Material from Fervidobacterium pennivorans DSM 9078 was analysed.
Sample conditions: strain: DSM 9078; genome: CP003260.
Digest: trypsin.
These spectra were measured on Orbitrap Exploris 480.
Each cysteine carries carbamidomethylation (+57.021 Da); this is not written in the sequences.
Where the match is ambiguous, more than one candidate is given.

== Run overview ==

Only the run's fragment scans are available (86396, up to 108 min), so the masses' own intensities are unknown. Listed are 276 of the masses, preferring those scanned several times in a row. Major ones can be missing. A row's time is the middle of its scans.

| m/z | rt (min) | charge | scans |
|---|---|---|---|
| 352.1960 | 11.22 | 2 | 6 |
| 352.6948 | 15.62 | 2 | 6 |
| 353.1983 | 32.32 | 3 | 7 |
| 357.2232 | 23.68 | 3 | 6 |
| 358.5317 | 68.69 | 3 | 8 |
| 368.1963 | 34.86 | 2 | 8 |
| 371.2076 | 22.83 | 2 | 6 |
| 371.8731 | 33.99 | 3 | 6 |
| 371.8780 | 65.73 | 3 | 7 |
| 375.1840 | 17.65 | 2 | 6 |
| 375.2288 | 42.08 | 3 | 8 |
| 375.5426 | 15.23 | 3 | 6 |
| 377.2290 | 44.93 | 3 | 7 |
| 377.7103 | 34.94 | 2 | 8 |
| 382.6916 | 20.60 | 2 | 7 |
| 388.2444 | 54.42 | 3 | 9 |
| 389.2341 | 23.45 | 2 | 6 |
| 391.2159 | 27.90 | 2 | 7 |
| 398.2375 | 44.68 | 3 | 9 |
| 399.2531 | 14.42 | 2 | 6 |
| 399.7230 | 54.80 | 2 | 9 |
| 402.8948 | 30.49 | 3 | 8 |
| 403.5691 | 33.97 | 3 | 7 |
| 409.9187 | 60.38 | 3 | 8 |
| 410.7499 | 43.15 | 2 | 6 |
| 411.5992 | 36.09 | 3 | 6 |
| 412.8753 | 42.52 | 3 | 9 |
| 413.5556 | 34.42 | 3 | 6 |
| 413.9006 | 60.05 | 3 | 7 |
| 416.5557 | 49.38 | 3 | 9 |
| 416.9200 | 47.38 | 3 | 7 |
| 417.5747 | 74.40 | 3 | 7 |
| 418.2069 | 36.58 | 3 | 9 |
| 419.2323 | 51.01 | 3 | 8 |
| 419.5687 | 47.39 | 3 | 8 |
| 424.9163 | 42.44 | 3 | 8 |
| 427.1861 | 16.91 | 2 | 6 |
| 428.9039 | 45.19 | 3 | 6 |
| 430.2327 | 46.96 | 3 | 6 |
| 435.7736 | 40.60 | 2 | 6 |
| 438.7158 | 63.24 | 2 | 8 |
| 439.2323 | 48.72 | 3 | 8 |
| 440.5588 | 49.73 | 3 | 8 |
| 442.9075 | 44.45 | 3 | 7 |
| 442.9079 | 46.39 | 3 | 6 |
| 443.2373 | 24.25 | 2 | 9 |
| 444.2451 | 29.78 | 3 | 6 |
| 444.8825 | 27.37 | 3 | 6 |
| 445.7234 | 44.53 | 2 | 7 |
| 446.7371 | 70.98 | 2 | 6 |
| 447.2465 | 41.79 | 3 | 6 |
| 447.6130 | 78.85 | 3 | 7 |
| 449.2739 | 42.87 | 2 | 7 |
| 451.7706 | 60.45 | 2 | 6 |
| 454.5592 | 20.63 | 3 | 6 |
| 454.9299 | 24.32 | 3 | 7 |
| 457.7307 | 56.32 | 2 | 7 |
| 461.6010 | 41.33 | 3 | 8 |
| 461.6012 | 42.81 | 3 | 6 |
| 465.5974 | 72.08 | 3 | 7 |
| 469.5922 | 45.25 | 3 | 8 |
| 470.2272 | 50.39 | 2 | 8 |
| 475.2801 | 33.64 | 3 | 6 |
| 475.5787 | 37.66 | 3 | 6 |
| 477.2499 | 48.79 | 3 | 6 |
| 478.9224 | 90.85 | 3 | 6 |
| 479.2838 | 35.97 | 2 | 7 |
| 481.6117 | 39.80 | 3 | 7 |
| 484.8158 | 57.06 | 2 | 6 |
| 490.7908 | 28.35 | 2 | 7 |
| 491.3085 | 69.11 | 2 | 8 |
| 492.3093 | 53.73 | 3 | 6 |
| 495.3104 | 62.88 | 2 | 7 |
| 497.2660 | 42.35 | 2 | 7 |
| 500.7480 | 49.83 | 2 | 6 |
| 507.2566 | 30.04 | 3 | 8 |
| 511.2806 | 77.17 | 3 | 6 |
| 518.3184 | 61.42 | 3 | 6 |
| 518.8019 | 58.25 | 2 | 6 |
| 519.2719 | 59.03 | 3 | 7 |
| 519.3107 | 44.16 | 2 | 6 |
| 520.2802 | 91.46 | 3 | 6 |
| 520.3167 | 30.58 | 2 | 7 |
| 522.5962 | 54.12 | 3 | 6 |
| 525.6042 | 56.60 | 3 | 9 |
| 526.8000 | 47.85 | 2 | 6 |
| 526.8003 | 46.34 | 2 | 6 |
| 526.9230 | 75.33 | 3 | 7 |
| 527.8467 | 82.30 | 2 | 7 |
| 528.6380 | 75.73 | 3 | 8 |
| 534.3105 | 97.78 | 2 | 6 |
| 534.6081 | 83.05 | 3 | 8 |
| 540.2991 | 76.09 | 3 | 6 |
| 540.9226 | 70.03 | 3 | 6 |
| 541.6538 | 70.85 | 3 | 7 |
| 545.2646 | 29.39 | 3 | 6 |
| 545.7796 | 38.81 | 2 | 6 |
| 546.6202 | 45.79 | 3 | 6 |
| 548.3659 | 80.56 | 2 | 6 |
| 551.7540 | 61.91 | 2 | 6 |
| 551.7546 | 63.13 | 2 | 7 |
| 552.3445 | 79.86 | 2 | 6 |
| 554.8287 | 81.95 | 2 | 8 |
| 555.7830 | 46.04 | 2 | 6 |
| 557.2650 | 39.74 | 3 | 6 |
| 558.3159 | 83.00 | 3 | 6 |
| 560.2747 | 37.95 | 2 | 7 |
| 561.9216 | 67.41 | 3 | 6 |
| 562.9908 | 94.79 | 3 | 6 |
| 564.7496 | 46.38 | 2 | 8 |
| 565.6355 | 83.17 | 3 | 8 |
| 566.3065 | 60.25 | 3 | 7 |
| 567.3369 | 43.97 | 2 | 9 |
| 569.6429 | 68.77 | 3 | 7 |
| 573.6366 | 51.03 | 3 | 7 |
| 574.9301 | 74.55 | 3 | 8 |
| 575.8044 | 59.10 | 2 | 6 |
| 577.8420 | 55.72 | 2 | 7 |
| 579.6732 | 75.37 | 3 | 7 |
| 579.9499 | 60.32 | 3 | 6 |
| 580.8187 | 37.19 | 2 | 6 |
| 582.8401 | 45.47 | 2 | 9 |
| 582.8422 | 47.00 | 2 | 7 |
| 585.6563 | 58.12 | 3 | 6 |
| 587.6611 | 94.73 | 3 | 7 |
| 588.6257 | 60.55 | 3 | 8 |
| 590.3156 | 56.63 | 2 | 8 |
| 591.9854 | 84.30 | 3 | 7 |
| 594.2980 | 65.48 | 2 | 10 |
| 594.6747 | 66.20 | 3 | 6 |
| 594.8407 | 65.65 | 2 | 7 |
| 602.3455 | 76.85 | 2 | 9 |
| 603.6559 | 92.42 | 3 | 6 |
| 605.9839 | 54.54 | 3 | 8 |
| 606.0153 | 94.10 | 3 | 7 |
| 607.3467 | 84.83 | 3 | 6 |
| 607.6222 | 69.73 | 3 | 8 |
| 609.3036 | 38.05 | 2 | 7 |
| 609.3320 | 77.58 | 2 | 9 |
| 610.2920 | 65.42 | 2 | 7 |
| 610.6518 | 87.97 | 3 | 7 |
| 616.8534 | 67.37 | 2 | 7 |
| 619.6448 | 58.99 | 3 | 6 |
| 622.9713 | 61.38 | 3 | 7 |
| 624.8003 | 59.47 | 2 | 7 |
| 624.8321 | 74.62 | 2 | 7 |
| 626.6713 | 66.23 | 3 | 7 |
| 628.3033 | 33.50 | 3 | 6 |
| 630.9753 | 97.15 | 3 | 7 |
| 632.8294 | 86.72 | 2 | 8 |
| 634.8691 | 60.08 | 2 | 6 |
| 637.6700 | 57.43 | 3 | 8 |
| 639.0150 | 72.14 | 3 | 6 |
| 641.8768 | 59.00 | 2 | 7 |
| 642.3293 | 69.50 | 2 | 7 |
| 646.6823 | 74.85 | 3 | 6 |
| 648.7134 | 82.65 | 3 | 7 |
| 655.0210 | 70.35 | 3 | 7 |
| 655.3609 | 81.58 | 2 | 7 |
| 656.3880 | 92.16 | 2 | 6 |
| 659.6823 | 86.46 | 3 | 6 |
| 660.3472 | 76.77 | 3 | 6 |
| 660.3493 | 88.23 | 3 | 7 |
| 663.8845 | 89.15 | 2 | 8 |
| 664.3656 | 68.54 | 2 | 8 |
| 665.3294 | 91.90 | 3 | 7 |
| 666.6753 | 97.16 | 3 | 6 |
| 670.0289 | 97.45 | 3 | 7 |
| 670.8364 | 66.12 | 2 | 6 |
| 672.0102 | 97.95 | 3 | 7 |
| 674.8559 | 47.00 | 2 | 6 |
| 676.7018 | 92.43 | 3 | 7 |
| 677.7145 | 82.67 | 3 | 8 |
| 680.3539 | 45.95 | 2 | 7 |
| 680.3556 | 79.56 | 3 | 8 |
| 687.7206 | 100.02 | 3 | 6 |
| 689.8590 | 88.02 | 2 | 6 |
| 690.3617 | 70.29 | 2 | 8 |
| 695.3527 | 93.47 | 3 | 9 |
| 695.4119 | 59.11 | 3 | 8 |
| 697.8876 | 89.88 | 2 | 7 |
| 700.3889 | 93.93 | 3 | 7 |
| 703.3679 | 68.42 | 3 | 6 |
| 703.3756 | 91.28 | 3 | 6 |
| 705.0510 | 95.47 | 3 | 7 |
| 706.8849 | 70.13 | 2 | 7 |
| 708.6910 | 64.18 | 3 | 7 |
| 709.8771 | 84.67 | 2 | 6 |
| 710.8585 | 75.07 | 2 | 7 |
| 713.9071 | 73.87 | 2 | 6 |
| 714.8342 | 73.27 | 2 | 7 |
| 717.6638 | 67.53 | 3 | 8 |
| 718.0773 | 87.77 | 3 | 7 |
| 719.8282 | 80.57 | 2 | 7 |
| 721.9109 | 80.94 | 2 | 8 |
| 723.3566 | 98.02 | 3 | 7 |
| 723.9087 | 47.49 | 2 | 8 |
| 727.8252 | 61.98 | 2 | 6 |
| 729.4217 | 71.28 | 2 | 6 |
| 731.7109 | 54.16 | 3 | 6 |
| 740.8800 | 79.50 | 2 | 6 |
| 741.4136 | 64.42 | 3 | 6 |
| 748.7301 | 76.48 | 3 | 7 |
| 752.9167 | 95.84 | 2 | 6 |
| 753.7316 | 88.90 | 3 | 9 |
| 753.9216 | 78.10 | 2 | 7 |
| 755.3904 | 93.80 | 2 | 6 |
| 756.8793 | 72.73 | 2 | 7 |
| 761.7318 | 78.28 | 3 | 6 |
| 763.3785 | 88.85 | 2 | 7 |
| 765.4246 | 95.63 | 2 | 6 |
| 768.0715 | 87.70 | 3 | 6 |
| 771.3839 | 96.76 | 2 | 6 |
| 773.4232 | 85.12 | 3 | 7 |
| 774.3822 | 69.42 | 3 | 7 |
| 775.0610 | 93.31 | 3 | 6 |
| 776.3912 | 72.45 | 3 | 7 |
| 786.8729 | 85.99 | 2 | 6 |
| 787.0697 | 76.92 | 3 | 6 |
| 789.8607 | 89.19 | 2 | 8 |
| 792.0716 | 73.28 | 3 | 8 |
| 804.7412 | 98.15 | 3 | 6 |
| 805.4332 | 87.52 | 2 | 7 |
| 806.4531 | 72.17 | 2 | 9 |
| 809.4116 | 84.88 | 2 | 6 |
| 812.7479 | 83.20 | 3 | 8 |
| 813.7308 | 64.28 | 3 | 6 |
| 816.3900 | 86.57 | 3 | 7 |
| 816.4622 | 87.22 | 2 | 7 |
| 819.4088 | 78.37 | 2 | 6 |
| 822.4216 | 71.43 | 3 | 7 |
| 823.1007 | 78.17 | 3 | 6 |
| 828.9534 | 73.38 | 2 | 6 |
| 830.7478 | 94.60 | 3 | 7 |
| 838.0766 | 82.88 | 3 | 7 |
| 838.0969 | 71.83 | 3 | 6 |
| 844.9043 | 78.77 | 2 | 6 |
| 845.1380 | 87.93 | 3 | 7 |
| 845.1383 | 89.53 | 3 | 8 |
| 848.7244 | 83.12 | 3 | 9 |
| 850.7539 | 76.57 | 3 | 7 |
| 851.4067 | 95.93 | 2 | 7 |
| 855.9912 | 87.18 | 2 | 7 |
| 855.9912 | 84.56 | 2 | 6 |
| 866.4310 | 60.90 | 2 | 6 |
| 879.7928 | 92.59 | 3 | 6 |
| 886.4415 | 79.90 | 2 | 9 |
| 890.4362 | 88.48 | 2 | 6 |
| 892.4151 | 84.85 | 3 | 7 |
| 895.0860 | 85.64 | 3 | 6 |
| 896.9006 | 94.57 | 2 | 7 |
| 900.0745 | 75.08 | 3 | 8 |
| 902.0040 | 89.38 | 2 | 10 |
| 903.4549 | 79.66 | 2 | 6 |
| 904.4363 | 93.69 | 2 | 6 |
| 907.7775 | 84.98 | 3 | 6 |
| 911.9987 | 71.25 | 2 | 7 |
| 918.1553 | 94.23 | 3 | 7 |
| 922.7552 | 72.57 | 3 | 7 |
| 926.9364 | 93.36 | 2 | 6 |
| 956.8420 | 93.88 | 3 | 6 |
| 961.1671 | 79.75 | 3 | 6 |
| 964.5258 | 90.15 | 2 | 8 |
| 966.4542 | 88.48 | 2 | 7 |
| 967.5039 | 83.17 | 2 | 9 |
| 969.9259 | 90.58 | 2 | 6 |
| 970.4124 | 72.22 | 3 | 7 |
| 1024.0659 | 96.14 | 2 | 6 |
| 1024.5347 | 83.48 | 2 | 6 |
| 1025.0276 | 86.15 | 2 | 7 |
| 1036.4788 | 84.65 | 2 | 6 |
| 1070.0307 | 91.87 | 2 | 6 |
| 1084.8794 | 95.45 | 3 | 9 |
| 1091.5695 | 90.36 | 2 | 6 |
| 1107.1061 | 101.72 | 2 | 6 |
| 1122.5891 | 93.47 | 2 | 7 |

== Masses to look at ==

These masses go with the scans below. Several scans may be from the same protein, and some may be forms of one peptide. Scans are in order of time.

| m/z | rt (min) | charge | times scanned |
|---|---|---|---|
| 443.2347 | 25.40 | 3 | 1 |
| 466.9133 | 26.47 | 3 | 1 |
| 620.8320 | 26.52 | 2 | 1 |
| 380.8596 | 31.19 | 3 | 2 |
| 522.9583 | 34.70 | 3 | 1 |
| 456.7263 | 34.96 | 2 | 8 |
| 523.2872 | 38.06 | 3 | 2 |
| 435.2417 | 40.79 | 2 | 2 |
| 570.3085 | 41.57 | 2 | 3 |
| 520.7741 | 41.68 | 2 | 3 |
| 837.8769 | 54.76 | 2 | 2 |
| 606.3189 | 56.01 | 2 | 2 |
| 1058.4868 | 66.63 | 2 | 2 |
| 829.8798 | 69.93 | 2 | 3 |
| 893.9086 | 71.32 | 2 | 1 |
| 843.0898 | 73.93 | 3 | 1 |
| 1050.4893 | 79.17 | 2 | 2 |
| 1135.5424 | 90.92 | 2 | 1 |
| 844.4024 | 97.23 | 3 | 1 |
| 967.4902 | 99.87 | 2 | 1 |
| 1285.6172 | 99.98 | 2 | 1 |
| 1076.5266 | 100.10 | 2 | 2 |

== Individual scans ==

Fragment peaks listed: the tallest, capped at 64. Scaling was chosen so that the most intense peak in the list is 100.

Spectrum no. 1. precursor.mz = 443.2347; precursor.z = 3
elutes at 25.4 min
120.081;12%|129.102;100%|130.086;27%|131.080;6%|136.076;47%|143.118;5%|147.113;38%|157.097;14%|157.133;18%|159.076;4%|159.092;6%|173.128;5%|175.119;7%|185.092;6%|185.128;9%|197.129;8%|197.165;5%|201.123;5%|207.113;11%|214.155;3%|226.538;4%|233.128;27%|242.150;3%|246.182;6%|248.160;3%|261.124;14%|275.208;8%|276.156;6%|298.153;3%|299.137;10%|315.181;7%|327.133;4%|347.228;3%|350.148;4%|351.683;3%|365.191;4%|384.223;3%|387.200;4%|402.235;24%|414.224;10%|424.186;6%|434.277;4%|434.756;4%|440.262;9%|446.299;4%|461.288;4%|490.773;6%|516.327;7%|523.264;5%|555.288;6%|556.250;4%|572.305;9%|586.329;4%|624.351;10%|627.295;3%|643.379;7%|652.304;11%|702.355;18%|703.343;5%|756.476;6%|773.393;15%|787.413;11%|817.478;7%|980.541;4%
Leading candidate: SPYYNEKVTVK
Confidence: high, 99%
Alternative assignments: -
Explained peaks: 129.102: y1-H2O, 130.086: y1-NH3, 136.076: Y immonium, 147.113: y1, 157.097: a2, 185.092: b2, 246.182: y2, 347.228: y3, 414.224: y10+++, 424.186: int PYY, 446.299: y4, 490.773: y8++, 572.305: y9++, 817.478: y7, 980.541: y8

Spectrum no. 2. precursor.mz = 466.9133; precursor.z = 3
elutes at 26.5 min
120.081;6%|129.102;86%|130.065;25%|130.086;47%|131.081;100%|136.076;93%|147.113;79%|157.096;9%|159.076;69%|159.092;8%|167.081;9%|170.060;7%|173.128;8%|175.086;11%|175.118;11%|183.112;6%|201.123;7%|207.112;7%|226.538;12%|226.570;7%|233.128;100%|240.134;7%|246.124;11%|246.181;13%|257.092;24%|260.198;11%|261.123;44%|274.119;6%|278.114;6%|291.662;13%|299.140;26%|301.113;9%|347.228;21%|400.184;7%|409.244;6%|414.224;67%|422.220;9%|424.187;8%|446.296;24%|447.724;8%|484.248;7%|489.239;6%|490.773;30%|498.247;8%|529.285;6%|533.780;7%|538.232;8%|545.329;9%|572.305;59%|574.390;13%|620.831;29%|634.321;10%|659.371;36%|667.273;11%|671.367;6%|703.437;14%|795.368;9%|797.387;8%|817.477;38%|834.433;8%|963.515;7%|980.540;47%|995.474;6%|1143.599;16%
Compared with scan 1, the neutral mass is about 71.04 Da heavier. Recurring here: that scan's y2, y3, y4, y7, y8, y8++, y9++ and y10+++.
Leading candidate: ASPYYNEKVTVK
Confidence: high, 99%
Alternative assignments: -
Explained peaks: 129.102: y1-H2O, 130.086: y1-NH3, 131.081: a2, 136.076: Y immonium, 147.113: y1, 159.076: b2, 173.128: int VT-CO, 183.112: int VT-H2O, 201.123: int VT, 233.128: int PY-CO, 246.181: y2, 261.123: int PY, 278.114: int YN, 347.228: y3, 409.244: y7++, 414.224: y10+++, 424.187: int PYY, 446.296: y4, 490.773: y8++, 538.232: int PYYN, 572.305: y9++, 574.390: y5, 620.831: y10++, 667.273: int PYYNE, 703.437: y6, 795.368: int PYYNEK, 817.477: y7, 963.515: y8-NH3, 980.540: y8, 1143.599: y9

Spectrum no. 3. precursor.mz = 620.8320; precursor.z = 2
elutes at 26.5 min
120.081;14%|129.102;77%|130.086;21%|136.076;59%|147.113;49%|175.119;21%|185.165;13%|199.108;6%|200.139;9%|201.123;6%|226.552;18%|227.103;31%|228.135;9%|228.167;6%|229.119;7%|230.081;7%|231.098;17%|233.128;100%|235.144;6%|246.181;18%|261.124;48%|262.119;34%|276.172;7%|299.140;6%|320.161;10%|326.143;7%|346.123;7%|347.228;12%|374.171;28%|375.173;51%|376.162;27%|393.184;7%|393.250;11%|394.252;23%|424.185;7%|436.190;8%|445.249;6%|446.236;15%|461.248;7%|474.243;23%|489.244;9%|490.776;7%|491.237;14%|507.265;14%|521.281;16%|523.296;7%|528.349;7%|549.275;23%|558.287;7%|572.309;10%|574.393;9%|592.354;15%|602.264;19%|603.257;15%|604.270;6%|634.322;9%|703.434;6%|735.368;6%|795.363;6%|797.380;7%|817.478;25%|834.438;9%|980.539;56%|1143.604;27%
Compared with scan 1, this peptide measures about 87.03 Da lighter. The peaks in common include that scan's y1, y2, y3, y7, y8, y8++ and y9++.
Leading candidate: PYYNEKVTVK
Confidence: high, 99%
Alternative assignments: -
Explained peaks: 129.102: y1-H2O, 130.086: y1-NH3, 136.076: Y immonium, 147.113: y1, 201.123: int VT, 233.128: a2, 246.181: y2, 261.124: b2, 347.228: y3, 424.185: b3, 489.244: b8-H2O++, 490.776: y8++, 572.309: y9++, 574.393: y5, 703.434: y6, 795.363: b6, 817.478: y7, 980.539: y8, 1143.604: y9

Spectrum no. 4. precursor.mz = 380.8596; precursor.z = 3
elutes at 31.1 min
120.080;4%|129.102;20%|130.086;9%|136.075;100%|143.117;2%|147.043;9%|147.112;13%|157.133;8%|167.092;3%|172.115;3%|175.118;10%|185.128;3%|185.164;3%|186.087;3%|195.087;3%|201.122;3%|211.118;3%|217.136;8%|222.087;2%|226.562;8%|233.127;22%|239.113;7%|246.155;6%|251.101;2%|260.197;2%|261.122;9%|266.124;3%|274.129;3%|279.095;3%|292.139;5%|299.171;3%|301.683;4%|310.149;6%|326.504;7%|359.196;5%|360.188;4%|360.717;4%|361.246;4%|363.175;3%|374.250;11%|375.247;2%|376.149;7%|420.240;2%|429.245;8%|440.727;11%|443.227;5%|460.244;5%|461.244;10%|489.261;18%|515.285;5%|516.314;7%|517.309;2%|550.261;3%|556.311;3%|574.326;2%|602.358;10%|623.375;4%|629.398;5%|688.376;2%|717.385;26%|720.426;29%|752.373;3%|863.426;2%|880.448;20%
Leading candidate: YPYDLN[Deamidated]KAR
Confidence: high, 98%
Alternative assignments: -
Explained peaks: 136.075: Y immonium, 175.118: y1, 233.127: a2, 246.155: y2, 251.101: int YD-CO, 261.122: b2, 279.095: int YD, 301.683: y5++, 326.504: y8+++, 359.196: y6++, 374.250: y3, 376.149: int PYD, 440.727: y7++, 602.358: y5, 717.385: y6, 863.426: y7-NH3, 880.448: y7

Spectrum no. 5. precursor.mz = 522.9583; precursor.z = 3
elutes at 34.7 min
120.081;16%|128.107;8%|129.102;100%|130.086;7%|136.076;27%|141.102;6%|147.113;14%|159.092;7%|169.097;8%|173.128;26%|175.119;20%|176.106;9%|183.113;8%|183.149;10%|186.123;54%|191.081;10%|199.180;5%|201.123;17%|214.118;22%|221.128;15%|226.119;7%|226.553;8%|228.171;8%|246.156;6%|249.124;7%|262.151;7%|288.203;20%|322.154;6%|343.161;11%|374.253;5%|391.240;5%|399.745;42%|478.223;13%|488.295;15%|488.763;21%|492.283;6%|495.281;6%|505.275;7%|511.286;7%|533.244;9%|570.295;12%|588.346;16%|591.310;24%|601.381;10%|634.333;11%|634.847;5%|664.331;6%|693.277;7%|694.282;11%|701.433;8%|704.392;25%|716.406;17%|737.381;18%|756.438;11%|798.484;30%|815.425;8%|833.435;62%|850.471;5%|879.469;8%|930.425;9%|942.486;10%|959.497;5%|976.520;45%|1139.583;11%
Against scan 4, the neutral mass is about 426.30 Da heavier. Recurring here: that scan's y1, y2 and y3.
Leading candidate: VTVKYPYDLNKAR
Confidence: high, 99%
Alternative assignments: -
Explained peaks: 136.076: Y immonium, 173.128: a2, 175.119: y1, 183.113: b2-H2O, 201.123: b2, 246.156: y2, 343.161: int DLN, 374.253: y3, 488.295: y4, 488.763: y8++, 492.283: int TVKY, 570.295: y9++, 601.381: y5, 716.406: y6, 879.469: y7, 959.497: y8-NH3, 976.520: y8, 1139.583: y9

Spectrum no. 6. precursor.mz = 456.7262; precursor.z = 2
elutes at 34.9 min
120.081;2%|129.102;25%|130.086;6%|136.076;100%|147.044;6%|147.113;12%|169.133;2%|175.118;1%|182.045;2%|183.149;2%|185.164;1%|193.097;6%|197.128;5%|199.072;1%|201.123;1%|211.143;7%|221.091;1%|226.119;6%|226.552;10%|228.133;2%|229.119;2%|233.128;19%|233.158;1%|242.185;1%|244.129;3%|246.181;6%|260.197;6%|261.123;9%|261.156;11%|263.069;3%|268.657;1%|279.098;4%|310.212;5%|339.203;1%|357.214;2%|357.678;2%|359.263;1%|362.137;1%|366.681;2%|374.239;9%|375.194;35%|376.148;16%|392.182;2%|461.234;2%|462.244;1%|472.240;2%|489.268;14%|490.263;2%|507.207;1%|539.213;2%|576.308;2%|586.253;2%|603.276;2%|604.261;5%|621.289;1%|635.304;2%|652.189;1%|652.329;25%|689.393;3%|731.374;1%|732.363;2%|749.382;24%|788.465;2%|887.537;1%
Compared with scan 4, the neutral mass is about 228.12 Da lighter. Shared peaks include that scan's b2. Moved by the same mass: that scan's y5 to 374.239 (y3 here), y6 to 489.268 (y4 here), y7 to 652.329 (y5 here).
Leading candidate: YPYDLNK
Confidence: high, 99%
Alternative assignments: -
Explained peaks: 129.102: y1-H2O, 130.086: y1-NH3, 136.076: Y immonium, 147.113: y1, 201.123: int DL-CO, 228.133: int LN, 229.119: int DL, 233.128: a2, 244.129: y2-NH3, 261.123: b2, 261.156: y2, 279.098: int YD, 357.214: y3-NH3, 366.681: y6-NH3++, 374.239: y3, 375.194: y6++, 376.148: int PYD, 392.182: int YDL, 472.240: y4-NH3, 489.268: y4, 539.213: b4, 603.276: int PYDLN, 635.304: y5-NH3, 652.329: y5, 731.374: y6-H2O, 749.382: y6

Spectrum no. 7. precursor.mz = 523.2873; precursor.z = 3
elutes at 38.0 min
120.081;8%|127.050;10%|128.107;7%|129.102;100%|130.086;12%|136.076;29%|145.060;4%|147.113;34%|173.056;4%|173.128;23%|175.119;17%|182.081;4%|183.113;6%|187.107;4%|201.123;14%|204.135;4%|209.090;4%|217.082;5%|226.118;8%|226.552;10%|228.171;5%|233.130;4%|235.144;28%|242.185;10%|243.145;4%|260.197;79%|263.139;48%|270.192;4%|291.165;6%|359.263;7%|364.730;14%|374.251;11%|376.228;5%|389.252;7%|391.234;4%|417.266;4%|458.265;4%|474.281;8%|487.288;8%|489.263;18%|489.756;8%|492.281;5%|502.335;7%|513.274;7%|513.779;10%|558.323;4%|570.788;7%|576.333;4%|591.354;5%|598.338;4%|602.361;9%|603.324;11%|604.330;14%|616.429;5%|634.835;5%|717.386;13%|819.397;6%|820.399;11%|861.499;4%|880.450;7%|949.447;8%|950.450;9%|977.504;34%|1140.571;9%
Relative to scan 5, the neutral mass is about 0.99 Da heavier. Shared peaks include that scan's b2, y1 and y3. Shifted by that mass: scan 5's y5 to 602.361, y6 to 717.386, y7 to 880.450, y8 to 977.504, y9 to 1140.571.
Leading candidate: VTVKYPYDLN[Deamidated]KAR
Confidence: high, 98%
Alternative assignments: -
Explained peaks: 136.076: Y immonium, 173.128: a2, 175.119: y1, 183.113: b2-H2O, 201.123: b2, 374.251: y3, 391.234: int VKY, 492.281: int TVKY, 570.788: y9++, 591.354: b5, 602.361: y5, 634.835: y10++, 717.386: y6, 880.450: y7, 977.504: y8, 1140.571: y9

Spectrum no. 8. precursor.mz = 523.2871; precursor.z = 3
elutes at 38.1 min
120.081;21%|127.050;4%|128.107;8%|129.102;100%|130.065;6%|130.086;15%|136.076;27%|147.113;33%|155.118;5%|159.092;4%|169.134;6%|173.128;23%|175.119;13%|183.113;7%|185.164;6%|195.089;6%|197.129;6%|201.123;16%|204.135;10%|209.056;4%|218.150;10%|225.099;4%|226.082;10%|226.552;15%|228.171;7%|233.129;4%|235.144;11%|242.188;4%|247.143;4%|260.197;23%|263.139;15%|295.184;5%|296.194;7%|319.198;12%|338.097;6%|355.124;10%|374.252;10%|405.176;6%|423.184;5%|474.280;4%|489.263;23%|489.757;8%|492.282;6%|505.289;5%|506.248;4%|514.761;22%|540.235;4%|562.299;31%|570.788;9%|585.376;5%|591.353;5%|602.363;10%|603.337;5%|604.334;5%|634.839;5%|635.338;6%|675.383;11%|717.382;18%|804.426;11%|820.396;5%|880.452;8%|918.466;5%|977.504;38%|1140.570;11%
The same precursor as scan 7 and at about the same time. The peaks in common include scan 7's y3, y5, y6, y7, y8, y9, y9++ and y10++.
Leading candidate: VTVKYPYDLN[Deamidated]KAR
Confidence: fairly high, 95%
Alternative assignments: -
Explained peaks: 136.076: Y immonium, 173.128: a2, 175.119: y1, 183.113: b2-H2O, 201.123: b2, 374.252: y3, 492.282: int TVKY, 570.788: y9++, 591.353: b5, 602.363: y5, 634.839: y10++, 635.338: y10++ isotope, 717.382: y6, 880.452: y7, 977.504: y8, 1140.570: y9

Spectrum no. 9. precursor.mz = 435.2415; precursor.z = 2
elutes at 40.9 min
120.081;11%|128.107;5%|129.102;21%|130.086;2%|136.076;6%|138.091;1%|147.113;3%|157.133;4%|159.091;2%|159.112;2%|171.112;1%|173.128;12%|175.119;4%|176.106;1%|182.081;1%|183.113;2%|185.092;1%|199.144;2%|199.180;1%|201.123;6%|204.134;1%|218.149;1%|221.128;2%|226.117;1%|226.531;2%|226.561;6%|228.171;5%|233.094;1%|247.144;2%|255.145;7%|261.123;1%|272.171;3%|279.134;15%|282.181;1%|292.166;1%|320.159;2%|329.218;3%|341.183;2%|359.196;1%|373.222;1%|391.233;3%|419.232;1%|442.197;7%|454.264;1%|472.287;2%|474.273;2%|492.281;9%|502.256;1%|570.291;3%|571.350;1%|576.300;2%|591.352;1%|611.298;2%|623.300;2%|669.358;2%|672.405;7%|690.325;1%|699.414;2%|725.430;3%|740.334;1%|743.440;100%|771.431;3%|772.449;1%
Against scan 5, the neutral mass is about 697.38 Da lighter. Recurring here: scan 5's b2. Moved by the same mass: scan 5's y7 to 182.081 (y1 here), y8 to 279.134 (y2 here), y9 to 442.197 (y3 here).
Leading candidate: VTVKYPY
Confidence: high, 99%
Alternative assignments: -
Explained peaks: 136.076: Y immonium, 173.128: a2, 182.081: y1, 183.113: b2-H2O, 201.123: b2, 261.123: y2-H2O, 279.134: y2, 282.181: b3-H2O, 442.197: y3, 570.291: y4, 591.352: b5, 669.358: y5

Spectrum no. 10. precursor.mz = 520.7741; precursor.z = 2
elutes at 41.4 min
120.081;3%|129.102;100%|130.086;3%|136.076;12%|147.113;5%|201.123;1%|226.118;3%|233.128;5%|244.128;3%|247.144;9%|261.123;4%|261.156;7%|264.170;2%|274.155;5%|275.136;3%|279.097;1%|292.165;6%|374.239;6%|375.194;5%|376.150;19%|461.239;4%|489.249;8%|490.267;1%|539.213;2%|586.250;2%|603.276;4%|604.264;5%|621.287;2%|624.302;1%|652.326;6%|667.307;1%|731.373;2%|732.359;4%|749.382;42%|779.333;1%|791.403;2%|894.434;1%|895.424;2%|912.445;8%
Against scan 6, this peptide measures about 128.10 Da heavier. Shared peaks include that scan's y1, y2, y3, y5, y6 and y6++. Moved by the same mass: scan 6's b4 to 667.307 (b5 here).
Leading candidate: KYPYDLNK
Confidence: high, 99%
Alternative assignments: -
Explained peaks: 129.102: y1-H2O, 130.086: y1-NH3, 136.076: Y immonium, 147.113: y1, 233.128: int YP-CO, 244.128: y2-NH3, 261.123: int YP, 261.156: y2, 264.170: a2, 274.155: b2-H2O, 275.136: b2-NH3, 279.097: int YD, 292.165: b2, 374.239: y3, 375.194: y6++, 376.150: int PYD, 539.213: int YPYD, 603.276: int PYDLN, 652.326: y5, 667.307: b5, 731.373: y6-H2O, 732.359: y6-NH3, 749.382: y6, 894.434: b7, 895.424: y7-NH3, 912.445: y7

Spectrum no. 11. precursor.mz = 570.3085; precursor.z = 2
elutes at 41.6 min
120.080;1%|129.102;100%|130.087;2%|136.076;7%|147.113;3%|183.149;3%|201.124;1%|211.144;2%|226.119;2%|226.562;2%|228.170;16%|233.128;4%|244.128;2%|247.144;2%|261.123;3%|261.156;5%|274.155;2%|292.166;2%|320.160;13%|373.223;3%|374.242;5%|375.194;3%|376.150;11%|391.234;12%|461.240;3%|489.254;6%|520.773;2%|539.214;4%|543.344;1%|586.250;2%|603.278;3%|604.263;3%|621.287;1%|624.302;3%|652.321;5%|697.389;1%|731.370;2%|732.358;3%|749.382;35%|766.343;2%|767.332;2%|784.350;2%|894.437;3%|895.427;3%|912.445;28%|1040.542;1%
Relative to scan 10, this peptide measures about 99.07 Da heavier. The peaks in common include scan 10's y1, y2, y3, y6, y6++ and y7. Shifted by that mass: that scan's b2 to 391.234 (b3 here).
Leading candidate: VKYPYDLNK
Confidence: high, 99%
Alternative assignments: -
Explained peaks: 129.102: y1-H2O, 130.087: y1-NH3, 136.076: Y immonium, 147.113: y1, 211.144: b2-NH3, 228.170: b2, 233.128: int YP-CO, 244.128: y2-NH3, 261.123: int YP, 261.156: y2, 292.166: int KY, 373.223: b3-H2O, 374.242: y3, 375.194: y6++, 376.150: int PYD, 391.234: b3, 520.773: y8++, 539.214: int YPYD, 603.278: int PYDLN, 731.370: y6-H2O, 732.358: y6-NH3, 749.382: y6, 894.437: y7-H2O, 895.427: y7-NH3, 912.445: y7, 1040.542: y8

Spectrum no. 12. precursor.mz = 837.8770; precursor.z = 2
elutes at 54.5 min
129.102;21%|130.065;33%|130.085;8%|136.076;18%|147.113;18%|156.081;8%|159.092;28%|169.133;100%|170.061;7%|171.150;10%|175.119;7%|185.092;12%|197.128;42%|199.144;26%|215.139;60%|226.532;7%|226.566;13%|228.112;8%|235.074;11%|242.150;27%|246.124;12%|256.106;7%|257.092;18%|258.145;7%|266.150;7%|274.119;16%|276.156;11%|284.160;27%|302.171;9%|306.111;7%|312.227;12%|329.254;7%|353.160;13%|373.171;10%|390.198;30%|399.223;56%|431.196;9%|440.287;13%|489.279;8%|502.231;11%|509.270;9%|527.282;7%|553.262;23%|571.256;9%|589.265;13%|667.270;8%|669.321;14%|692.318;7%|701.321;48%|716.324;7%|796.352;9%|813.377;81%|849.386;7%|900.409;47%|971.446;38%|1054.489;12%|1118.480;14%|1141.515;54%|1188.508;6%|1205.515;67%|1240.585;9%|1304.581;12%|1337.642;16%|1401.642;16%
Leading candidate: WSPVSM[Oxidation]ASPYYNEK
Confidence: high, 99%
Alternative assignments: -
Explained peaks: 129.102: y1-H2O, 130.085: y1-NH3, 136.076: Y immonium, 147.113: y1, 159.092: W immonium, 169.133: int PV-CO, 185.092: int SP, 197.128: int PV, 235.074: int SM[Oxidation], 246.124: a2, 256.106: b2-H2O, 258.145: y2-H2O, 266.150: int SPV-H2O, 274.119: b2, 276.156: y2, 284.160: int SPV, 306.111: int SM[Oxidation]A, 353.160: b3-H2O, 373.171: y3-NH3, 390.198: y3, 431.196: int PVSM[Oxidation], 502.231: int PVSM[Oxidation]A, 553.262: y4, 589.265: int PVSM[Oxidation]AS, 667.270: int PYYNE, 669.321: y12-CH4SO++, 692.318: y12-H2O++, 701.321: y12++, 716.324: y5, 796.352: y6-NH3, 813.377: y6, 900.409: y7, 971.446: y8, 1054.489: y9-CH4SO, 1118.480: y9, 1141.515: y10-CH4SO, 1205.515: y10, 1240.585: y11-CH4SO, 1304.581: y11, 1337.642: y12-CH4SO, 1401.642: y12

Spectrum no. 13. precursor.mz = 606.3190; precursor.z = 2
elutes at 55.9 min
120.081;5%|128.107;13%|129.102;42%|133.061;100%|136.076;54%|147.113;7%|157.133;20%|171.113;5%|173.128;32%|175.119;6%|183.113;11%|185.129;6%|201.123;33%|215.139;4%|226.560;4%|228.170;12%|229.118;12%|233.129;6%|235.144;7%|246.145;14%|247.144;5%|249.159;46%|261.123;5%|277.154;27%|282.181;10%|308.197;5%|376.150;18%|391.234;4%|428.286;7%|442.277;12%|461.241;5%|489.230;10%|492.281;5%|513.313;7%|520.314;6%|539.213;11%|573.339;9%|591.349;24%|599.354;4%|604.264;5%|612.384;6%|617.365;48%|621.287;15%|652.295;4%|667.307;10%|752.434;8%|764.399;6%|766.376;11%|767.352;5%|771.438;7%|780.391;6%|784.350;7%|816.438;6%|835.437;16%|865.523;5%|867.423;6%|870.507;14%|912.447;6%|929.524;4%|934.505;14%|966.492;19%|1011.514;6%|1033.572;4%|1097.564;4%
Compared with scan 9, this peptide measures about 342.15 Da heavier. Recurring here: that scan's b2 and b5. Moved by the same mass: that scan's y2 to 621.287 (y5 here), y3 to 784.350 (y6 here), y4 to 912.447 (y7 here), y5 to 1011.514 (y8 here).
Leading candidate: VTVKYPYDLN
Confidence: high, 99%
Alternative assignments: -
Explained peaks: 133.061: y1, 136.076: Y immonium, 173.128: a2, 183.113: b2-H2O, 201.123: b2, 228.170: int VK, 229.118: y2-NH3, 233.129: int YP-CO, 246.145: y2, 261.123: int YP, 282.181: b3-H2O, 376.150: int PYD, 391.234: int VKY, 428.286: b4, 489.230: int PYDL, 492.281: int TVKY, 539.213: int YPYD, 573.339: b5-H2O, 591.349: b5, 604.264: y5-NH3, 621.287: y5, 784.350: y6, 912.447: y7, 966.492: b8, 1011.514: y8

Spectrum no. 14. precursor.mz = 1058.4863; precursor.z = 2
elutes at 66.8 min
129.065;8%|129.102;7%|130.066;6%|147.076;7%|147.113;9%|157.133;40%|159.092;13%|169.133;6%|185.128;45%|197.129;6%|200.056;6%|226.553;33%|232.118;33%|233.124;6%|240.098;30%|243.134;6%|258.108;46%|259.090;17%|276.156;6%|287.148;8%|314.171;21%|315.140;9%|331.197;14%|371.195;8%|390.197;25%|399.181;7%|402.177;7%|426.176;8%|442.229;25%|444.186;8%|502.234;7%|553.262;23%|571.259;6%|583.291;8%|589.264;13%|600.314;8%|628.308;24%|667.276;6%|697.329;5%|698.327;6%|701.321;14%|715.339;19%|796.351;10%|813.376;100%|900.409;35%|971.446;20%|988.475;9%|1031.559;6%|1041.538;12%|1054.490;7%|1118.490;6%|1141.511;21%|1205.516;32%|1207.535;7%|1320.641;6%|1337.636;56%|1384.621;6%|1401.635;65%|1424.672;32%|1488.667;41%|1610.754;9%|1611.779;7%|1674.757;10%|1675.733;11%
Against scan 12, the neutral mass is about 441.22 Da heavier. The peaks in common include that scan's y4, y6, y7, y8, y9, y10, y12 and y12++. Shifted by that mass: that scan's b2 to 715.339 (b6 here).
Leading candidate: AIEQWSPVSM[Oxidation]ASPYYNEK
Confidence: high, 99%
Alternative assignments: -
Explained peaks: 129.102: y1-H2O, 147.113: y1, 157.133: a2, 159.092: W immonium, 169.133: int PV-CO, 185.128: b2, 197.129: int PV, 240.098: int EQ-H2O, 243.134: int IE, 258.108: int EQ, 276.156: y2, 314.171: b3, 371.195: int IEQ, 390.197: y3, 402.177: int QWS, 426.176: int EQW-H2O, 442.229: b4, 444.186: int EQW, 502.234: int PVSM[Oxidation]A, 553.262: y4, 589.264: int PVSM[Oxidation]AS, 600.314: a5, 628.308: b5, 667.276: int PYYNE, 697.329: b6-H2O, 701.321: y12++, 715.339: b6, 796.351: y6-NH3, 813.376: y6, 900.409: y7, 971.446: y8, 1054.490: y9-CH4SO, 1118.490: y9, 1141.511: y10-CH4SO, 1205.516: y10, 1337.636: y12-CH4SO, 1384.621: y12-NH3, 1401.635: y12, 1424.672: y13-CH4SO, 1488.667: y13, 1610.754: y14-CH4SO, 1674.757: y14

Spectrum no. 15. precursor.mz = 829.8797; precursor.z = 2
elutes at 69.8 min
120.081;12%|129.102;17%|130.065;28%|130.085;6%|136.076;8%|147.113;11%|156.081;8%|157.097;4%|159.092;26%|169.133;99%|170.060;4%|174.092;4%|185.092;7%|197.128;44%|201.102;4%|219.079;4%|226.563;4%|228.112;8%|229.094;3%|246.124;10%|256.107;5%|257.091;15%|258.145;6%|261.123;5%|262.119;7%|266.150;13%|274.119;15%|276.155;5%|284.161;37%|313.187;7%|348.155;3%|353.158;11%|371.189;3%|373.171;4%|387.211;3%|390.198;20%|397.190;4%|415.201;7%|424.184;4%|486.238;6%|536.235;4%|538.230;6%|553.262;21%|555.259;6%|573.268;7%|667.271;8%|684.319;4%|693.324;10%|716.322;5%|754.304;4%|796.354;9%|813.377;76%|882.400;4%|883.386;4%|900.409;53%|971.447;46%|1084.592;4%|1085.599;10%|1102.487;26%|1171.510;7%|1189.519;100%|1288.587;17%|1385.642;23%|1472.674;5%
Relative to scan 12, the neutral mass is about 15.99 Da lighter. Recurring here: scan 12's y1, y2, y3, y4, y5, y6, y7 and y8. Moved by the same mass, divided by the ion's charge: scan 12's y9 to 1102.487, y10 to 1189.519, y11 to 1288.587, y12 to 1385.642, y12++ to 693.324.
Leading candidate: WSPVSMASPYYNEK
Confidence: high, 99%
Alternative assignments: -
Explained peaks: 129.102: y1-H2O, 130.085: y1-NH3, 136.076: Y immonium, 147.113: y1, 157.097: int SP-CO, 159.092: W immonium, 169.133: int PV-CO, 185.092: int SP, 197.128: int PV, 219.079: int SM, 246.124: a2, 256.107: b2-H2O, 258.145: y2-H2O, 261.123: int PY, 266.150: int SPV-H2O, 274.119: b2, 276.155: y2, 284.161: int SPV, 348.155: int SPY, 353.158: b3-H2O, 371.189: int SPVS, 373.171: y3-NH3, 390.198: y3, 415.201: int PVSM, 424.184: int PYY, 486.238: int PVSMA, 536.235: y4-NH3, 538.230: int PYYN, 553.262: y4, 573.268: int PVSMAS, 667.271: int PYYNE, 684.319: y12-H2O++, 693.324: y12++, 716.322: y5, 796.354: y6-NH3, 813.377: y6, 882.400: y7-H2O, 883.386: y7-NH3, 900.409: y7, 971.447: y8, 1102.487: y9, 1171.510: y10-H2O, 1189.519: y10, 1288.587: y11, 1385.642: y12, 1472.674: y13

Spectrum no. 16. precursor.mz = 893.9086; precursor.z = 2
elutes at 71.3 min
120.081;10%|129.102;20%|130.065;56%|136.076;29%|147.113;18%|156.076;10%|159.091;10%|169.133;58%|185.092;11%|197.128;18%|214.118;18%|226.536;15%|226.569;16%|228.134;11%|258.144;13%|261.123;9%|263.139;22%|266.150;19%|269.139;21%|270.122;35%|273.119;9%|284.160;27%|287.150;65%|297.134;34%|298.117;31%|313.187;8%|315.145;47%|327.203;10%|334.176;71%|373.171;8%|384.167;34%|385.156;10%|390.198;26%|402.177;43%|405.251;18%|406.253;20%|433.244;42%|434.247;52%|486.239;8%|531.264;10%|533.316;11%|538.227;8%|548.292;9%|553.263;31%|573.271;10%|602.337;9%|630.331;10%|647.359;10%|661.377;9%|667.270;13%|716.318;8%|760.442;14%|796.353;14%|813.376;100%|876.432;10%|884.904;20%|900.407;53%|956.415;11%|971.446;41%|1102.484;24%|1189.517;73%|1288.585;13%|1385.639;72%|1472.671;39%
Compared with scan 15, this peptide measures about 128.06 Da heavier. Shared peaks include that scan's y6, y7, y8, y9, y10, y11, y12 and y13. Moved by the same mass: scan 15's b2 to 402.177 (b3 here).
Leading candidate: QWSPVSMASPYYNEK
Confidence: high, 99%
Alternative assignments: -
Explained peaks: 129.102: y1-H2O, 136.076: Y immonium, 147.113: y1, 159.091: W immonium, 169.133: int PV-CO, 185.092: int SP, 197.128: int PV, 258.144: y2-H2O, 261.123: int PY, 266.150: int SPV-H2O, 284.160: int SPV, 287.150: a2, 297.134: b2-H2O, 298.117: b2-NH3, 315.145: b2, 373.171: y3-NH3, 384.167: b3-H2O, 390.198: y3, 402.177: b3, 486.239: int PVSMA, 538.227: int PYYN, 553.263: y4, 573.271: int PVSMAS, 667.270: int PYYNE, 716.318: y5, 796.353: y6-NH3, 813.376: y6, 884.904: p-H2O++, 900.407: y7, 971.446: y8, 1102.484: y9, 1189.517: y10, 1288.585: y11, 1385.639: y12, 1472.671: y13

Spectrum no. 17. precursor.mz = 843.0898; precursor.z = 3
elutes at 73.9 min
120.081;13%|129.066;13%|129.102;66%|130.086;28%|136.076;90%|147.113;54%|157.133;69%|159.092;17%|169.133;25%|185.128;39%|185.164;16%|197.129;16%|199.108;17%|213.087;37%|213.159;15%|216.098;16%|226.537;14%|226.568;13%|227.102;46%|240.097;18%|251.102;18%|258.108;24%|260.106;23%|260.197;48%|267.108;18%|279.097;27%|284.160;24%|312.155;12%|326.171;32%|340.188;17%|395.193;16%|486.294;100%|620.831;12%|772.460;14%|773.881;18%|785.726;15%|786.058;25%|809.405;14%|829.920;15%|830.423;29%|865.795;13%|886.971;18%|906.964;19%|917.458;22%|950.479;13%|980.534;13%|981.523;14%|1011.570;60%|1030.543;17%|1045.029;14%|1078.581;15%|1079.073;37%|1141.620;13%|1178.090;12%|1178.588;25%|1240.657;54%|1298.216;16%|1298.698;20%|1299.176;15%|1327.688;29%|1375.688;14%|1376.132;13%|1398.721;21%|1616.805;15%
Against scan 2, this peptide measures about 1128.53 Da heavier. The peaks in common include that scan's y1, y8 and y10++.
Leading candidate: AIEQWSPVSMASPYYNEKVTVK
Confidence: fairly high, 90%
Alternative assignments: -
Explained peaks: 129.102: y1-H2O, 130.086: y1-NH3, 136.076: Y immonium, 147.113: y1, 157.133: a2, 159.092: W immonium, 185.128: b2, 284.160: int SPV, 620.831: y10++, 906.964: y16++, 950.479: y17++, 980.534: y8, 1240.657: y10, 1327.688: y11, 1398.721: y12, 1616.805: y14

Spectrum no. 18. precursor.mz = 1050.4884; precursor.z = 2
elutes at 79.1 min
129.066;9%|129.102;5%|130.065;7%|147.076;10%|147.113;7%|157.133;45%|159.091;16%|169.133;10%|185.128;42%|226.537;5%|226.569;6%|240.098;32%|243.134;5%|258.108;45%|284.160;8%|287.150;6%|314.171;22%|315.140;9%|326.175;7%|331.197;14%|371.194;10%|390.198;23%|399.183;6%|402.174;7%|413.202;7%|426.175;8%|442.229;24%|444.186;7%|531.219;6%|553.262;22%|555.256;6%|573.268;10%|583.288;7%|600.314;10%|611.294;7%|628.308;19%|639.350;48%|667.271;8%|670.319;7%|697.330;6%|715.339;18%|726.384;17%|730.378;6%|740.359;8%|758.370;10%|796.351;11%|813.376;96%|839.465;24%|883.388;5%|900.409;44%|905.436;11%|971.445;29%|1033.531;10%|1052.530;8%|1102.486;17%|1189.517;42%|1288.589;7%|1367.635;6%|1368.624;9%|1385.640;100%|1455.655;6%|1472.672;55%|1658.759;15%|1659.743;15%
Compared with scan 14, the neutral mass is about 16.00 Da lighter. The peaks in common include scan 14's b5, b6, y1, y3, y4, y6, y7 and y8. Moved by the same mass: scan 14's y9 to 1102.486, y10 to 1189.517, y12 to 1385.640, y13 to 1472.672, y14 to 1658.759.
Leading candidate: AIEQWSPVSMASPYYNEK
Confidence: high, 99%
Alternative assignments: -
Explained peaks: 129.102: y1-H2O, 147.113: y1, 157.133: a2, 159.091: W immonium, 185.128: b2, 240.098: int EQ-H2O, 243.134: int IE, 258.108: int EQ, 284.160: int SPV, 314.171: b3, 371.194: int IEQ, 390.198: y3, 402.174: int QWS, 426.175: int EQW-H2O, 442.229: b4, 444.186: int EQW, 531.219: int EQWS, 553.262: y4, 573.268: int PVSMAS, 600.314: a5, 628.308: b5, 667.271: int PYYNE, 697.330: b6-H2O, 715.339: b6, 796.351: y6-NH3, 813.376: y6, 883.388: y7-NH3, 900.409: y7, 971.445: y8, 1102.486: y9, 1189.517: y10, 1288.589: y11, 1367.635: b13-NH3, 1368.624: y12-NH3, 1385.640: y12, 1455.655: y13-NH3, 1472.672: y13, 1658.759: y14

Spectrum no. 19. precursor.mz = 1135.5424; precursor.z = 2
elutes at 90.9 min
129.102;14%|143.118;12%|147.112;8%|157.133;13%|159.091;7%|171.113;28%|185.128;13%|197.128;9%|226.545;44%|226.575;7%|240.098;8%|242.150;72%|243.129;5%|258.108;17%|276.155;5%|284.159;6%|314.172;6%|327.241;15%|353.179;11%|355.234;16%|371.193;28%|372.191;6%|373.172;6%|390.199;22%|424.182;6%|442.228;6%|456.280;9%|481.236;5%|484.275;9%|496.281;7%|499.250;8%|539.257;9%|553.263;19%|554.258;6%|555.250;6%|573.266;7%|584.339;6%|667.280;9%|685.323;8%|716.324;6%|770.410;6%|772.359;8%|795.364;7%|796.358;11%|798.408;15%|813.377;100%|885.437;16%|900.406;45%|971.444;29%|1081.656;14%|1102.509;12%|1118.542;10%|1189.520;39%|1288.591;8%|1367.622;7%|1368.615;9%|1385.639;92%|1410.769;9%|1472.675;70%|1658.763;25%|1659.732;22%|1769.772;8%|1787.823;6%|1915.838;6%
Against scan 18, the neutral mass is about 170.11 Da heavier. Shared peaks include scan 18's y6, y7, y8, y10, y11, y12, y13 and y14. Shifted by that mass: scan 18's b2 to 355.234 (b4 here), b3 to 484.275 (b5 here), b5 to 798.408 (b7 here), b6 to 885.437 (b8 here).
Leading candidate: GLAIEQWSPVSMASPYYNEK
Confidence: high, 99%
Alternative assignments: -
Explained peaks: 129.102: y1-H2O, 143.118: a2, 147.112: y1, 157.133: int LA-CO, 159.091: W immonium, 171.113: b2, 185.128: int LA, 197.128: int PV, 240.098: int EQ-H2O, 242.150: b3, 258.108: int EQ, 276.155: y2, 284.159: int SPV, 314.172: int AIE, 327.241: a4, 353.179: int IEQ-H2O, 355.234: b4, 371.193: int IEQ, 372.191: y3-H2O, 373.172: y3-NH3, 390.199: y3, 442.228: int AIEQ, 456.280: a5, 484.275: b5, 553.263: y4, 573.266: int PVSMAS, 716.324: y5, 795.364: y6-H2O, 796.358: y6-NH3, 798.408: b7, 813.377: y6, 885.437: b8, 900.406: y7, 971.444: y8, 1189.520: y10, 1288.591: y11, 1367.622: y12-H2O, 1368.615: y12-NH3, 1385.639: y12, 1472.675: y13, 1658.763: y14, 1769.772: y15-NH3, 1915.838: y16

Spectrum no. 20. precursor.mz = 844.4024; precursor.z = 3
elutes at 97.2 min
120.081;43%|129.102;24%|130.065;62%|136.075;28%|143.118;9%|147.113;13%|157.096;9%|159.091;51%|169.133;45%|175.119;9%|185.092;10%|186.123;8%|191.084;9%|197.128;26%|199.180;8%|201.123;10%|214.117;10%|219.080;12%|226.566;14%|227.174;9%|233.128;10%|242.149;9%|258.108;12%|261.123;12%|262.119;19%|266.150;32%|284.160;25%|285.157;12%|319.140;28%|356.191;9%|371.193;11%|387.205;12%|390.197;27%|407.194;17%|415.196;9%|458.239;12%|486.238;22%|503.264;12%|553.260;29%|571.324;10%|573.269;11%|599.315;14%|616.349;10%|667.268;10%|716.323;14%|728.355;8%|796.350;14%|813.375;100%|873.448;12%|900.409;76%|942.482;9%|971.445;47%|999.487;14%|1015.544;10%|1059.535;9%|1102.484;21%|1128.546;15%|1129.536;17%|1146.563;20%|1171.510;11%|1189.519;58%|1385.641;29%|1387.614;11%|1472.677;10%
Against scan 19, this peptide measures about 261.12 Da heavier. Recurring here: scan 19's y4, y5, y6, y7, y8, y10, y12 and y13. Shifted by that mass: that scan's b3 to 503.264 (b5 here), b4 to 616.349 (b6 here), b7 to 1059.535 (b9 here), b8 to 1146.563 (b10 here).
Leading candidate: FNGLAIEQWSPVSMASPYYNEK
Confidence: high, 99%
Alternative assignments: -
Explained peaks: 120.081: F immonium, 129.102: y1-H2O, 136.075: Y immonium, 147.113: y1, 157.096: int SP-CO, 159.091: W immonium, 169.133: int PV-CO, 185.092: int SP, 191.084: int SM-CO, 197.128: int PV, 219.080: int SM, 233.128: int PY-CO, 242.149: int GLA, 258.108: int EQ, 261.123: int PY, 262.119: b2, 266.150: int SPV-H2O, 284.160: int SPV, 285.157: int NGL, 319.140: b3, 356.191: int NGLA, 371.193: int IEQ, 390.197: y3, 407.194: y6++, 415.196: b4-NH3, 486.238: b5-NH3, 503.264: b5, 553.260: y4, 573.269: int PVSMAS, 599.315: b6-NH3, 616.349: b6, 667.268: int PYYNE, 716.323: y5, 728.355: b7-NH3, 796.350: y6-NH3, 813.375: y6, 873.448: b8, 900.409: y7, 971.445: y8, 1059.535: b9, 1102.484: y9, 1128.546: b10-H2O, 1129.536: b10-NH3, 1146.563: b10, 1171.510: y10-H2O, 1189.519: y10, 1385.641: y12, 1472.677: y13

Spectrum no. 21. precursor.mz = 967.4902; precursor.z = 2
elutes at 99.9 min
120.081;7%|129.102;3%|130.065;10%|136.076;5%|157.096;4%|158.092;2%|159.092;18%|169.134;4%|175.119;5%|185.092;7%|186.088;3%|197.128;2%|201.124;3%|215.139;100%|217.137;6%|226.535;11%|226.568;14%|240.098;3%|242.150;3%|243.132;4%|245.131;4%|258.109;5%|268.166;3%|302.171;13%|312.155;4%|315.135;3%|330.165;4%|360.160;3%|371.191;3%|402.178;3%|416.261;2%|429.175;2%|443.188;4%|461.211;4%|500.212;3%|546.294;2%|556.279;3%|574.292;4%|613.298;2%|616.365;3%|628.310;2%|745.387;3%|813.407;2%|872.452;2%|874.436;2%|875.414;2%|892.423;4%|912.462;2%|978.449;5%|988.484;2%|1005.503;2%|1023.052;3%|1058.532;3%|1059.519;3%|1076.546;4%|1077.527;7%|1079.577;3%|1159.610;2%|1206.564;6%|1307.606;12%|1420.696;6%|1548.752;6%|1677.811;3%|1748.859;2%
Leading candidate: MIDTLFNGLAIEQWSPV
Confidence: high, 99%
Alternative assignments: -
Explained peaks: 120.081: F immonium, 157.096: int SP-CO, 159.092: W immonium, 185.092: int SP, 197.128: y2-H2O, 215.139: y2, 217.137: a2, 240.098: int EQ-H2O, 242.150: int GLA, 243.132: int IE, 245.131: b2, 258.109: int EQ, 302.171: y3, 312.155: int IDT-H2O, 330.165: int IDT, 360.160: b3, 371.191: int IEQ, 402.178: int QWS, 461.211: b4, 546.294: a5, 556.279: b5-H2O, 574.292: b5, 892.423: b8, 988.484: b9-NH3, 1005.503: b9, 1058.532: b10-H2O, 1059.519: b10-NH3, 1076.546: b10

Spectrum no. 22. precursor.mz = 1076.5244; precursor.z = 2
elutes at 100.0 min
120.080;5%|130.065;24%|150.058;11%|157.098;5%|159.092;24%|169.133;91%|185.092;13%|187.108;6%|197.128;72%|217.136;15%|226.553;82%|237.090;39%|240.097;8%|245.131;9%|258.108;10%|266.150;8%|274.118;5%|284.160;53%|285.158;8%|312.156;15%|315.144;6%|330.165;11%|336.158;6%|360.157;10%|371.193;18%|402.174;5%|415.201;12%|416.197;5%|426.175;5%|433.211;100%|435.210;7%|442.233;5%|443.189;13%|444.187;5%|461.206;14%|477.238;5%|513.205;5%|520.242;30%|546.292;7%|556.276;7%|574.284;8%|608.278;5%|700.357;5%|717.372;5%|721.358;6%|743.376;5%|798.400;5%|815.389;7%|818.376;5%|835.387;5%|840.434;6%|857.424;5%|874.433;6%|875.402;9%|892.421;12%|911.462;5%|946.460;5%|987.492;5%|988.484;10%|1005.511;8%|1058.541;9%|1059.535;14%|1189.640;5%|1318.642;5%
Compared with scan 21, the neutral mass is about 218.07 Da heavier. Shared peaks include that scan's b2, b3, b4, b5, b8 and b9. Shifted by that mass: that scan's y2 to 433.211 (y4 here), y3 to 520.242 (y5 here).
Leading candidate: MIDTLFNGLAIEQWSPVSM
Confidence: high, 99%
Alternative assignments: -
Explained peaks: 120.080: F immonium, 150.058: y1, 157.098: int SP-CO, 159.092: W immonium, 169.133: int PV-CO, 185.092: int SP, 187.108: int VS, 197.128: int PV, 217.136: a2, 237.090: y2, 240.097: int EQ-H2O, 245.131: b2, 258.108: int EQ, 266.150: int SPV-H2O, 274.118: int WS, 284.160: int SPV, 312.156: int IDT-H2O, 315.144: int QW, 330.165: int IDT, 336.158: y3, 360.157: b3, 371.193: int IEQ, 402.174: int QWS, 415.201: y4-H2O, 426.175: int EQW-H2O, 433.211: y4, 444.187: int EQW, 461.206: b4, 520.242: y5, 546.292: a5, 556.276: b5-H2O, 574.284: b5, 721.358: b6, 818.376: b7-NH3, 875.402: b8-NH3, 892.421: b8, 987.492: b9-H2O, 988.484: b9-NH3, 1005.511: b9, 1058.541: b10-H2O

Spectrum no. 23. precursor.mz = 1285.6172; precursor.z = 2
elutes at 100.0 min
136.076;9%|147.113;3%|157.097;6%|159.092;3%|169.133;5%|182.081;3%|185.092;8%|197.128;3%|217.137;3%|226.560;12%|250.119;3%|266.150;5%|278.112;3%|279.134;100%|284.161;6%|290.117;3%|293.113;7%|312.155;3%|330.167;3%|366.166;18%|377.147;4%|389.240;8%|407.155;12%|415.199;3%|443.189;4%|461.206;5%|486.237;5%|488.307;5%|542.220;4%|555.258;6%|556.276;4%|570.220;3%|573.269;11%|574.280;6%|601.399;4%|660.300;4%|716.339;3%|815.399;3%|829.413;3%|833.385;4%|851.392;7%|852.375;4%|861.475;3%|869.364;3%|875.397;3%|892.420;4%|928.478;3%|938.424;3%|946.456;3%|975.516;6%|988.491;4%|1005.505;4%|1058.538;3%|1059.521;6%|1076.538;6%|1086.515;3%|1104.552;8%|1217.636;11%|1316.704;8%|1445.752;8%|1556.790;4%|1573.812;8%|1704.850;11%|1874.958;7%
Compared with scan 22, the neutral mass is about 418.19 Da heavier. Recurring here: scan 22's b4, b8 and b9. Shifted by that mass: that scan's y4 to 851.392 (y8 here), y5 to 938.424 (y9 here).
Leading candidate: MIDTLFNGLAIEQWSPVSMASPY
Confidence: fairly high, 90%
Alternative assignments: -
Explained peaks: 136.076: Y immonium, 157.097: int SP-CO, 159.092: W immonium, 169.133: int PV-CO, 182.081: y1, 185.092: int SP, 197.128: int PV, 217.137: a2, 266.150: int SPV-H2O, 279.134: y2, 284.161: int SPV, 290.117: int SMA, 312.155: int IDT-H2O, 330.167: int IDT, 366.166: y3, 377.147: int SMAS, 415.199: int PVSM, 443.189: b4-H2O, 461.206: b4, 486.237: int PVSMA, 556.276: b5-H2O, 573.269: int PVSMAS, 833.385: y8-H2O, 851.392: y8, 875.397: b8-NH3, 892.420: b8, 938.424: y9, 1005.505: b9, 1058.538: b10-H2O, 1059.521: b10-NH3, 1076.538: b10

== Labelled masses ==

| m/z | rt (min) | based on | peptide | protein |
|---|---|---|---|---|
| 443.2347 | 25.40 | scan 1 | SPYYNEKVTVK | ABC-type dipeptide transport system, periplasmic component (H9UEE5) |
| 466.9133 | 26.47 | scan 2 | ASPYYNEKVTVK | ABC-type dipeptide transport system, periplasmic component (H9UEE5) |
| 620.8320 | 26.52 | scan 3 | PYYNEKVTVK | ABC-type dipeptide transport system, periplasmic component (H9UEE5) |
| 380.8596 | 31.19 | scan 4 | YPYDLN[Deamidated]KAR | ABC-type dipeptide transport system, periplasmic component (H9UEE5) |
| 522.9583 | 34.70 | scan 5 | VTVKYPYDLNKAR | ABC-type dipeptide transport system, periplasmic component (H9UEE5) |
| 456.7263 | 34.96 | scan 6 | YPYDLNK | ABC-type dipeptide transport system, periplasmic component (H9UEE5) |
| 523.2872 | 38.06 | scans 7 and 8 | VTVKYPYDLN[Deamidated]KAR | ABC-type dipeptide transport system, periplasmic component (H9UEE5) |
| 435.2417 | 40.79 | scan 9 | VTVKYPY | ABC-type dipeptide transport system, periplasmic component (H9UEE5) |
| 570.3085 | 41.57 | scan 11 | VKYPYDLNK | ABC-type dipeptide transport system, periplasmic component (H9UEE5) |
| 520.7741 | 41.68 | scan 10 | KYPYDLNK | ABC-type dipeptide transport system, periplasmic component (H9UEE5) |
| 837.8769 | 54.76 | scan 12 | WSPVSM[Oxidation]ASPYYNEK | ABC-type dipeptide transport system, periplasmic component (H9UEE5) |
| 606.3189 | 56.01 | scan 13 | VTVKYPYDLN | ABC-type dipeptide transport system, periplasmic component (H9UEE5) |
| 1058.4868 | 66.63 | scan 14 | AIEQWSPVSM[Oxidation]ASPYYNEK | ABC-type dipeptide transport system, periplasmic component (H9UEE5) |
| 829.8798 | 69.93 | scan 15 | WSPVSMASPYYNEK | ABC-type dipeptide transport system, periplasmic component (H9UEE5) |
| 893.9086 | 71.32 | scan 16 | QWSPVSMASPYYNEK | ABC-type dipeptide transport system, periplasmic component (H9UEE5) |
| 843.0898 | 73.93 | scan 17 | AIEQWSPVSMASPYYNEKVTVK | ABC-type dipeptide transport system, periplasmic component (H9UEE5) |
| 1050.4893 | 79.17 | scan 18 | AIEQWSPVSMASPYYNEK | ABC-type dipeptide transport system, periplasmic component (H9UEE5) |
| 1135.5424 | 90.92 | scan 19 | GLAIEQWSPVSMASPYYNEK | ABC-type dipeptide transport system, periplasmic component (H9UEE5) |
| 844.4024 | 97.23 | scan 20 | FNGLAIEQWSPVSMASPYYNEK | ABC-type dipeptide transport system, periplasmic component (H9UEE5) |
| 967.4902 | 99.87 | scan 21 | MIDTLFNGLAIEQWSPV | ABC-type dipeptide transport system, periplasmic component (H9UEE5) |
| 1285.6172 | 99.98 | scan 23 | MIDTLFNGLAIEQWSPVSMASPY | ABC-type dipeptide transport system, periplasmic component (H9UEE5) |
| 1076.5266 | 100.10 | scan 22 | MIDTLFNGLAIEQWSPVSM | ABC-type dipeptide transport system, periplasmic component (H9UEE5) |

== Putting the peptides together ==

- Scans 1, 2, 3, 4, 5, 6, 7, 8, 9, 10, 11, 12, 13, 14, 15, 16, 17, 18, 19, 20, 21, 22 and 23: 19 peptides of ABC-type dipeptide transport system, periplasmic component (Ferpe_1837, H9UEE5). These scans cover residues 339-378 of its 577 residues.